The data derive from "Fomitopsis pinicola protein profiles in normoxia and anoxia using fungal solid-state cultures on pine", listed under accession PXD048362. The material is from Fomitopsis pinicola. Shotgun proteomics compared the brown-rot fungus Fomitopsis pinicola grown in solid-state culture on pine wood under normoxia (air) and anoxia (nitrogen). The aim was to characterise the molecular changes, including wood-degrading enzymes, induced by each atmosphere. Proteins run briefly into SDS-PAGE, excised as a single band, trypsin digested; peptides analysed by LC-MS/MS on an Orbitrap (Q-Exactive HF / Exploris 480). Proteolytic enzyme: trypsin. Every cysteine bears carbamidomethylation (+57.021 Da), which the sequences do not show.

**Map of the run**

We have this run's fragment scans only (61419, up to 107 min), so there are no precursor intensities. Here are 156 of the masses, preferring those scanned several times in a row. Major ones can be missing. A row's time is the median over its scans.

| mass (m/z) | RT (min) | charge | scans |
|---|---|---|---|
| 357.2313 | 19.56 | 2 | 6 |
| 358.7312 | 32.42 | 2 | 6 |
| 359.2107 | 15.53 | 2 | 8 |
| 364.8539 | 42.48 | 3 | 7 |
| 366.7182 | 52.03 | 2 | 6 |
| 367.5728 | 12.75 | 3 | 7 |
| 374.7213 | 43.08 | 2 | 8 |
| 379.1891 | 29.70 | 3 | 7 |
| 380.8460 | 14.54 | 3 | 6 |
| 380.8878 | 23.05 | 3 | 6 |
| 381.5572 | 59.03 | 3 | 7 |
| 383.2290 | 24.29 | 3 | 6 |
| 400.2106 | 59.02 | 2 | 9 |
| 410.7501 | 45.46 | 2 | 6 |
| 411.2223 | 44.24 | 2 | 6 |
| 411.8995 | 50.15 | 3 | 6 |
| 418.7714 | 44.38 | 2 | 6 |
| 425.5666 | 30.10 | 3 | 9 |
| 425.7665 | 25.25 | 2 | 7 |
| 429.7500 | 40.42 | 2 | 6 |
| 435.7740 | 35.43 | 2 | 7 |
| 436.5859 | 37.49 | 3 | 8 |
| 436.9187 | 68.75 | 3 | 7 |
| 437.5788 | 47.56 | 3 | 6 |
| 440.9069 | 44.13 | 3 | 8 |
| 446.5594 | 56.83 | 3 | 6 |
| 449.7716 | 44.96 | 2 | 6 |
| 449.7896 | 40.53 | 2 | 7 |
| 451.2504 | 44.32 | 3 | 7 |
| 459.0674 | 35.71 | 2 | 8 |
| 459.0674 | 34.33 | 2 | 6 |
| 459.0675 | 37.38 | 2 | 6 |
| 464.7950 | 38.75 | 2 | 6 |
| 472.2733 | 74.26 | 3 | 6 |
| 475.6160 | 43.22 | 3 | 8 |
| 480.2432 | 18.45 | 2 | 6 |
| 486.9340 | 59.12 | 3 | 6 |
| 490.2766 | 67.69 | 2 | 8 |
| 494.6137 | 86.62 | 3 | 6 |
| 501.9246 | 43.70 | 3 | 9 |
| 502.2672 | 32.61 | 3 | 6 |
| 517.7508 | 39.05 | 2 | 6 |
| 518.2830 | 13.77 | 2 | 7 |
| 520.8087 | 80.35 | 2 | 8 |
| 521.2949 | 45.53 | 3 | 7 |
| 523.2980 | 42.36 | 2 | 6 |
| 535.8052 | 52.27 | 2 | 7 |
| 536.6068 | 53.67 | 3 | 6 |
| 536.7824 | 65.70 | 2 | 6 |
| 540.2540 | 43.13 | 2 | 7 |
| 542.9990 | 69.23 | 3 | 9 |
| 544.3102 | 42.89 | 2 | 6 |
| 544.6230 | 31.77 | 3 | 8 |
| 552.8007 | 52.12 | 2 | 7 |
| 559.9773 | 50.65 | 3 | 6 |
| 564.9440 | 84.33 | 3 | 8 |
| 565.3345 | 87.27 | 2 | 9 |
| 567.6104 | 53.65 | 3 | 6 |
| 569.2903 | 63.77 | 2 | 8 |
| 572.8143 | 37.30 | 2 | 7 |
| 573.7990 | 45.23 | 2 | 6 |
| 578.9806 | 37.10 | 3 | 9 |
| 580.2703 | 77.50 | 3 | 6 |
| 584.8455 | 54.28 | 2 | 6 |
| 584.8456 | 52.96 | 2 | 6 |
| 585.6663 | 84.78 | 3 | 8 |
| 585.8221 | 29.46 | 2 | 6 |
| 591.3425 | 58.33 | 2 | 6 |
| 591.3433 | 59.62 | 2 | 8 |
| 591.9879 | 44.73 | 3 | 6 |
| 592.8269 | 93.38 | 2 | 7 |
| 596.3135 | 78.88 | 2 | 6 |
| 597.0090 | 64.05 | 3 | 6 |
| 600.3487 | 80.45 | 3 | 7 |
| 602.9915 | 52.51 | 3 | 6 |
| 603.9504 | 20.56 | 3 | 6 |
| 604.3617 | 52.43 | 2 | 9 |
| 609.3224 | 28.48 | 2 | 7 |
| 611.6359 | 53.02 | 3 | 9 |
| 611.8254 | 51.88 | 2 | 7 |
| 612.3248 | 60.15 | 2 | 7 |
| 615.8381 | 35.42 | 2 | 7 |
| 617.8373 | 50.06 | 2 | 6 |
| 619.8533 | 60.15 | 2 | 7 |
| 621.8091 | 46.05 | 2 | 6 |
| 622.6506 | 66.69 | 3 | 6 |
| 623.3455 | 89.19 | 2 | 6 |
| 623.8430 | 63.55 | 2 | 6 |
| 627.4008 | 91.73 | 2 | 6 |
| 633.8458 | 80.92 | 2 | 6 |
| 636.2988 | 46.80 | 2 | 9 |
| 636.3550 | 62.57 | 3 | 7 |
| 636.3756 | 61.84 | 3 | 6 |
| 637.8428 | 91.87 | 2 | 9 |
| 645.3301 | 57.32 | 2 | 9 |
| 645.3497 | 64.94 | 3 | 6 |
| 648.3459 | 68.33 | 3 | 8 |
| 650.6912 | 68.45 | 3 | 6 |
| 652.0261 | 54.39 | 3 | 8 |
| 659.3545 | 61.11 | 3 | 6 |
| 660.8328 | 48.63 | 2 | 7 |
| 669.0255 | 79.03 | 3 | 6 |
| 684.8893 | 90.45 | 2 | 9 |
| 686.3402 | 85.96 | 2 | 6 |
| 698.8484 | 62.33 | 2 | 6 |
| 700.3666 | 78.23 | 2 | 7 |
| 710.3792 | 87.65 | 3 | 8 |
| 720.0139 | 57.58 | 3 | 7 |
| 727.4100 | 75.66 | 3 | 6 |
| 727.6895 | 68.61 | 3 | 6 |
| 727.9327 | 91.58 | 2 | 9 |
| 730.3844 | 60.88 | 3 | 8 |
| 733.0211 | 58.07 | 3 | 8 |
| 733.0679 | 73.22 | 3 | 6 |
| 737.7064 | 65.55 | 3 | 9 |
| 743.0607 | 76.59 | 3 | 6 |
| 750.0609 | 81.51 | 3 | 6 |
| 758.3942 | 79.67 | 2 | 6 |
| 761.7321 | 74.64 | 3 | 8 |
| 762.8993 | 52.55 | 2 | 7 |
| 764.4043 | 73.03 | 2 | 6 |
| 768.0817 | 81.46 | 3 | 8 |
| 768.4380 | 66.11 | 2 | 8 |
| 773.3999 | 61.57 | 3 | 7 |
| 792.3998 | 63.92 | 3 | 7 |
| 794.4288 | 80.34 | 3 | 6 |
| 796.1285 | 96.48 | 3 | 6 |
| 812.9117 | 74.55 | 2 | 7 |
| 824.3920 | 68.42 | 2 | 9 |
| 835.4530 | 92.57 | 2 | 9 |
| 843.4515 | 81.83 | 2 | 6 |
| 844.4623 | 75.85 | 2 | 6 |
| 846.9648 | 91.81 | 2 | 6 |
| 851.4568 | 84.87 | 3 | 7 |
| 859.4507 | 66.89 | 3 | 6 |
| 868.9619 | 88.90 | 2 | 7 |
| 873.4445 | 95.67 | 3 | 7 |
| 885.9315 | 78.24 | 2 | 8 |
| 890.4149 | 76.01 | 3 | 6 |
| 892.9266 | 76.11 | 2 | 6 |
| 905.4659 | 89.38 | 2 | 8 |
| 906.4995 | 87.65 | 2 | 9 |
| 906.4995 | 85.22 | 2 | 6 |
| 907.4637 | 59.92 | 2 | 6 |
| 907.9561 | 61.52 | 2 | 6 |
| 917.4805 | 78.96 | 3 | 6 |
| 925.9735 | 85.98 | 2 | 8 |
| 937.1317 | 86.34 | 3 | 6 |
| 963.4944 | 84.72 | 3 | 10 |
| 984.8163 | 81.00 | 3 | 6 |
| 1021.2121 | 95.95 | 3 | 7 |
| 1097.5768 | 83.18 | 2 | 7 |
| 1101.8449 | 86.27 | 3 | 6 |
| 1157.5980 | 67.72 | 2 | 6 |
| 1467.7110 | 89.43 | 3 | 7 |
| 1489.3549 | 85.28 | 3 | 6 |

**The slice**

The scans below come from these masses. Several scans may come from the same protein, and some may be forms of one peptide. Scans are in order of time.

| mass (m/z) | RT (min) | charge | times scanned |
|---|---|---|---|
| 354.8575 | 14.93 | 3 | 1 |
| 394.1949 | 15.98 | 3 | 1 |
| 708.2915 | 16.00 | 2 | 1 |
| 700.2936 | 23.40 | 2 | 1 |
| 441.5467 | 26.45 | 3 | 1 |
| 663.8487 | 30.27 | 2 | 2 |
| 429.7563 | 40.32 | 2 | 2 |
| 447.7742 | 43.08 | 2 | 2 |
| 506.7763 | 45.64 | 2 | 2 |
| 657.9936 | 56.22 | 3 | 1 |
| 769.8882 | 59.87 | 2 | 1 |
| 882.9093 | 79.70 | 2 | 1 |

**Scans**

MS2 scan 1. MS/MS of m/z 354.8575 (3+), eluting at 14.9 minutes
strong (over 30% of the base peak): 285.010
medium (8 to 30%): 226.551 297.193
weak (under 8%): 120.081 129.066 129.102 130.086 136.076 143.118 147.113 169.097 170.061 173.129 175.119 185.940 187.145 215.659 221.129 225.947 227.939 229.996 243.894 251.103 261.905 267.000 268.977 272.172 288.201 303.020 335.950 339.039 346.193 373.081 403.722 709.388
Putative peptide: GAGAPADFTKK
Confidence: strong
From: glutamate--tRNA ligase (FOMPIDRAFT_1025810, S8DS14, Fomitopsis schrenkii)
Matched peaks:
y1 147.113
y6 709.388
y7(2+) 403.722
b2 129.066
y1-H2O 129.102
y1-NH3 130.086
y6-H2O(2+) 346.193
imm F 120.081

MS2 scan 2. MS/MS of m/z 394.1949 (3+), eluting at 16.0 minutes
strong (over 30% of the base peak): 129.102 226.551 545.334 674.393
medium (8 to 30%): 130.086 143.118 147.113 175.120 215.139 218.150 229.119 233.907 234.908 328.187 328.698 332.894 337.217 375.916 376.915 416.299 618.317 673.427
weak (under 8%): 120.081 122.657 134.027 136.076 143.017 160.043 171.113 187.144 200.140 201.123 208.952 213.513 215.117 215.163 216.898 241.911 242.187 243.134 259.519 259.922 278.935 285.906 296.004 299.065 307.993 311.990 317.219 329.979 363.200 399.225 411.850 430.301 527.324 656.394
Putative peptide: none found

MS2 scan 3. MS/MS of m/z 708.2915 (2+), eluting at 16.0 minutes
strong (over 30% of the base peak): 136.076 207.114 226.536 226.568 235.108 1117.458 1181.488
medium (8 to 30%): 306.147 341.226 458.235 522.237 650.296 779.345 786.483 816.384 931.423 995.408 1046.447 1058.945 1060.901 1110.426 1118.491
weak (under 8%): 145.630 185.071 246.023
Putative peptide: AYADDTEQAEM(+15.99)R
Confidence: very strong
From: glutamate--tRNA ligase (FOMPIDRAFT_1025810, S8DS14, Fomitopsis schrenkii)
Matched peaks:
y4 522.237
y5 650.296
y6 779.345
y8 995.408
y9 1110.426
y10 1181.488
b2 235.108
b3 306.147
y4-CH4SO 458.235
y7-CH4SO 816.384
y8-CH4SO 931.423
y9-CH4SO 1046.447
a2 207.114
imm Y 136.076

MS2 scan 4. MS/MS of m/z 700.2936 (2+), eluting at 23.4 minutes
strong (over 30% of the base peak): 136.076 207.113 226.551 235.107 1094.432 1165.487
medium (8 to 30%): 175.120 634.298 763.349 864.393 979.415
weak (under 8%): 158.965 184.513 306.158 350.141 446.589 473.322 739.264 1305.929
Against scan 3, this peptide measures about 16.00 Da lighter. Shared peaks include that scan's b2. Shifted by that mass: that scan's y5 to 634.298, y6 to 763.349, y8 to 979.415, y10 to 1165.487.
Putative peptide: AYADDTEQAEMR
Confidence: very strong
From: glutamate--tRNA ligase (FOMPIDRAFT_1025810, S8DS14, Fomitopsis schrenkii)
Matched peaks:
y1 175.120
y2 306.158
y5 634.298
y6 763.349
y7 864.393
y8 979.415
y10 1165.487
b2 235.107
b10 1094.432
a2 207.113
imm Y 136.076

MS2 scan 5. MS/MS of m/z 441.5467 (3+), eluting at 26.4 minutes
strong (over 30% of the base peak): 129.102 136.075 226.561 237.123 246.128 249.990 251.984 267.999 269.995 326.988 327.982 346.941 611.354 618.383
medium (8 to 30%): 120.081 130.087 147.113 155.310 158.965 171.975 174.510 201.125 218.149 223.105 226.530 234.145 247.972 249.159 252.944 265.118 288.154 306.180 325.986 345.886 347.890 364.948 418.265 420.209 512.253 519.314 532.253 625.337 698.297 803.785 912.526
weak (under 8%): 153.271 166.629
Putative peptide: KGYYIYDGESK
Confidence: very strong
From: glutamate--tRNA ligase (FOMPIDRAFT_1025810, S8DS14, Fomitopsis schrenkii)
Matched peaks:
y1 147.113
y2 234.145
y4 420.209
y6 698.297
b4 512.253
b5 625.337
y1-H2O 129.102
y1-NH3 130.087
imm Y 136.075

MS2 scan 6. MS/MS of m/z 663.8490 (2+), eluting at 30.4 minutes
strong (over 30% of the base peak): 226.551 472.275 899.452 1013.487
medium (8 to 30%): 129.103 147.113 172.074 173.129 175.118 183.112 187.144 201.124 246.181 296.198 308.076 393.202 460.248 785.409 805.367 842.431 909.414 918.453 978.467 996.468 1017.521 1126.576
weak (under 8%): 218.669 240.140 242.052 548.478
Putative peptide: VTINGGPSEPEVK
Confidence: very strong
From: glutamate--tRNA ligase (FOMPIDRAFT_1025810, S8DS14, Fomitopsis schrenkii)
Matched peaks:
y1 147.113
y2 246.181
y4 472.275
y7 785.409
y7(2+) 393.202
y8 842.431
y9 899.452
y10 1013.487
y11 1126.576
b2 201.124
y1-H2O 129.103
y10-NH3 996.468
b2-H2O 183.112
b3-H2O 296.198
a2 173.129
int NG 172.074

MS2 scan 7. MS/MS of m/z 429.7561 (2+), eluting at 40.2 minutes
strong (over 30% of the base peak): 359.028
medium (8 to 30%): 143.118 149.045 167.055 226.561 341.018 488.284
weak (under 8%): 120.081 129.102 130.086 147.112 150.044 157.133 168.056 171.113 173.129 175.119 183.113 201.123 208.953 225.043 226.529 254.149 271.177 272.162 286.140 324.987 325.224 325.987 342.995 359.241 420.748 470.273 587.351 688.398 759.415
Putative peptide: GLTVEALR
Confidence: very strong
From: glutamate--tRNA ligase (FOMPIDRAFT_1025810, S8DS14, Fomitopsis schrenkii)
Matched peaks:
y1 175.119
y3 359.241
y4 488.284
y5 587.351
y6 688.398
b2 171.113
b3 272.162
y2-NH3 271.177
y4-H2O 470.273
b3-H2O 254.149
a2 143.118
prec-H2O(2+) 420.748

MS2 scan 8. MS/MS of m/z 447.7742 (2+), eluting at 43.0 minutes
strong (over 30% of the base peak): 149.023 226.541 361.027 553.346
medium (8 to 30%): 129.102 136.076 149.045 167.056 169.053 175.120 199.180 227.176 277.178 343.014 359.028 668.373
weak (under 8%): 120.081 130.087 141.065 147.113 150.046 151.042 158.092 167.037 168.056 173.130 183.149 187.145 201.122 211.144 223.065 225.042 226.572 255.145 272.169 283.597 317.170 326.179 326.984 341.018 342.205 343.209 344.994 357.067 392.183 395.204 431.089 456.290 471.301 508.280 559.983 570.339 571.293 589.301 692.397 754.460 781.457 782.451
Putative peptide: IIDPIAPR
Confidence: very strong
From: glutamate--tRNA ligase (FOMPIDRAFT_1025810, S8DS14, Fomitopsis schrenkii)
Matched peaks:
y1 175.120
y2 272.169
y3 343.209
y4 456.290
y5 553.346
y5(2+) 277.178
y6 668.373
y7 781.457
b2 227.176
b3 342.205
y1-NH3 158.092
y2-NH3 255.145
y3-NH3 326.179
a2 199.180

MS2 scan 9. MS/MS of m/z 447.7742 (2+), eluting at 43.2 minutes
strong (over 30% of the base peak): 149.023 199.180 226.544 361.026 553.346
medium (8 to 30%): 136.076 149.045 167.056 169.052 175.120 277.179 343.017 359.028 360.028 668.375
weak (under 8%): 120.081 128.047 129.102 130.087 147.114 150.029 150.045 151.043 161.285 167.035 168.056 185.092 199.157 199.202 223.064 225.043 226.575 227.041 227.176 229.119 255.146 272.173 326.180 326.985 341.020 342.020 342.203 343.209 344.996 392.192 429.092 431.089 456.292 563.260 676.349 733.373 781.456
Same precursor as scan 8 and at about the same time. Recurring here: that scan's y1, y2, y3, y4, y5, y5(2+), y6 and y7.
Putative peptide: IIDPIAPR
Confidence: very strong
From: glutamate--tRNA ligase (FOMPIDRAFT_1025810, S8DS14, Fomitopsis schrenkii)
Matched peaks:
y1 175.120
y2 272.173
y3 343.209
y4 456.292
y5 553.346
y5(2+) 277.179
y6 668.375
y7 781.456
b2 227.176
b3 342.203
y2-NH3 255.146
y3-NH3 326.180
a2 199.180

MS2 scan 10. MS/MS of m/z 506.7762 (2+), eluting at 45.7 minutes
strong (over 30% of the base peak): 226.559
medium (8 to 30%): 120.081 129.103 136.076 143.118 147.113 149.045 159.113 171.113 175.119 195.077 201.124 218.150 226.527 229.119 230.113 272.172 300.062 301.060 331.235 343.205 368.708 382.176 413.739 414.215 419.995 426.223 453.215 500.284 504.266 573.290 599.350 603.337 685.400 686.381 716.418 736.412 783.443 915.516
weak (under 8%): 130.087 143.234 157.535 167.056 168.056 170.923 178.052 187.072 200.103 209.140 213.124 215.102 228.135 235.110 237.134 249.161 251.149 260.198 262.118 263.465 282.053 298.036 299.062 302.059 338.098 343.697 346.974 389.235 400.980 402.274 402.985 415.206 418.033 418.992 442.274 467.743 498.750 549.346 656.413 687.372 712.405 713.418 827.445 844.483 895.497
Putative peptide: TQAYFALAK
Confidence: very strong
From: glutamate--tRNA ligase (FOMPIDRAFT_1025810, S8DS14, Fomitopsis schrenkii)
Matched peaks:
y1 147.113
y2 218.150
y3 331.235
y4 402.274
y5 549.346
y6 712.405
y7 783.443
b2 230.113
y1-H2O 129.103
y1-NH3 130.087
y2-NH3 201.124
imm F 120.081
imm Y 136.076

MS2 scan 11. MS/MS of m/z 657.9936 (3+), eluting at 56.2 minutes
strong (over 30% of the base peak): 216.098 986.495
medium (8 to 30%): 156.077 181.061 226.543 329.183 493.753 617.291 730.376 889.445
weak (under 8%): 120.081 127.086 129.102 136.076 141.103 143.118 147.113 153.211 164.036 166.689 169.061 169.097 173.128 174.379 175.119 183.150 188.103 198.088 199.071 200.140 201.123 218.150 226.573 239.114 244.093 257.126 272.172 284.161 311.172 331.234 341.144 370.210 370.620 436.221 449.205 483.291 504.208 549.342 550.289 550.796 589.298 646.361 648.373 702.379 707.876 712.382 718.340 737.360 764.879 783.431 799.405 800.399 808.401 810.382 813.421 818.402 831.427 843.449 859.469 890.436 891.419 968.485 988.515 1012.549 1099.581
Compared with scan 10, the neutral mass is about 959.42 Da heavier. Recurring here: scan 10's y1, y2, y3, y5 and y7.
Putative peptide: EGGLSDDSAKTQAYFALAK
Confidence: very strong
From: glutamate--tRNA ligase (FOMPIDRAFT_1025810, S8DS14, Fomitopsis schrenkii)
Matched peaks:
y1 147.113
y2 218.150
y3 331.234
y5 549.342
y7 783.431
y9 1012.549
y14(2+) 764.879
y15(2+) 808.401
b3 244.093
y1-H2O 129.102
y2-H2O 200.140
y2-NH3 201.123
y15-H2O(2+) 799.405
b2-H2O 169.061
a3 216.098
prec(2+) 986.495
imm F 120.081
imm Y 136.076

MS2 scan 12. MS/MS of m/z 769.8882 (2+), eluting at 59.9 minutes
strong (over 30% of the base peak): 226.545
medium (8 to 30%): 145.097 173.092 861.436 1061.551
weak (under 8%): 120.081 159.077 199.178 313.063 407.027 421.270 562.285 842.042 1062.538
Putative peptide: TAASFSLGLEGAETGK
Confidence: strong
From: glutamate--tRNA ligase (FOMPIDRAFT_1025810, S8DS14, Fomitopsis schrenkii)
Matched peaks:
y6 562.285
y9 861.436
y11 1061.551
b2 173.092
a2 145.097
imm F 120.081

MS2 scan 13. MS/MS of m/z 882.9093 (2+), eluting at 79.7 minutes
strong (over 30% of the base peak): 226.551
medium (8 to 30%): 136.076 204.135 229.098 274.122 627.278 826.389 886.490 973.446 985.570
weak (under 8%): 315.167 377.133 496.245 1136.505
Putative peptide: AAMLNQYFAQMYEGK
Confidence: very strong
From: glutamate--tRNA ligase (FOMPIDRAFT_1025810, S8DS14, Fomitopsis schrenkii)
Matched peaks:
y2 204.135
y4 496.245
y5 627.278
y7 826.389
y8 973.446
y9 1136.505
b3 274.122
y3-H2O 315.167
imm Y 136.076

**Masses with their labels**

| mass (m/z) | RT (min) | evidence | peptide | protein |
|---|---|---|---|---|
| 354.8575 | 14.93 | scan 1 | GAGAPADFTKK | glutamate--tRNA ligase (S8DS14) |
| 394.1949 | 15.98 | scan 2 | unassigned | - |
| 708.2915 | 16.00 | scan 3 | AYADDTEQAEM(+15.99)R | glutamate--tRNA ligase (S8DS14) |
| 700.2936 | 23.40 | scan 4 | AYADDTEQAEMR | glutamate--tRNA ligase (S8DS14) |
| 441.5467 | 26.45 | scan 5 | KGYYIYDGESK | glutamate--tRNA ligase (S8DS14) |
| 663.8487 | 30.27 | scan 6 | VTINGGPSEPEVK | glutamate--tRNA ligase (S8DS14) |
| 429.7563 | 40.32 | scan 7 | GLTVEALR | glutamate--tRNA ligase (S8DS14) |
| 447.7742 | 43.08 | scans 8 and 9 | IIDPIAPR | glutamate--tRNA ligase (S8DS14) |
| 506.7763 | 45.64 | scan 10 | TQAYFALAK | glutamate--tRNA ligase (S8DS14) |
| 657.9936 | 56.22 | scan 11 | EGGLSDDSAKTQAYFALAK | glutamate--tRNA ligase (S8DS14) |
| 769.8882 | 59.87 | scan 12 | TAASFSLGLEGAETGK | glutamate--tRNA ligase (S8DS14) |
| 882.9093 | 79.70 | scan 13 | AAMLNQYFAQMYEGK | glutamate--tRNA ligase (S8DS14) |

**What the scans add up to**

- Scans 1, 3, 4, 5, 6, 7, 8, 9, 10, 11, 12 and 13: 10 peptides of glutamate--tRNA ligase (FOMPIDRAFT_1025810, S8DS14, Fomitopsis schrenkii). These scans cover residues 60-78, 173-188, 208-222, 280-291, 456-463, 490-497, 509-521, 671-681 and 727-737 of its 775 residues.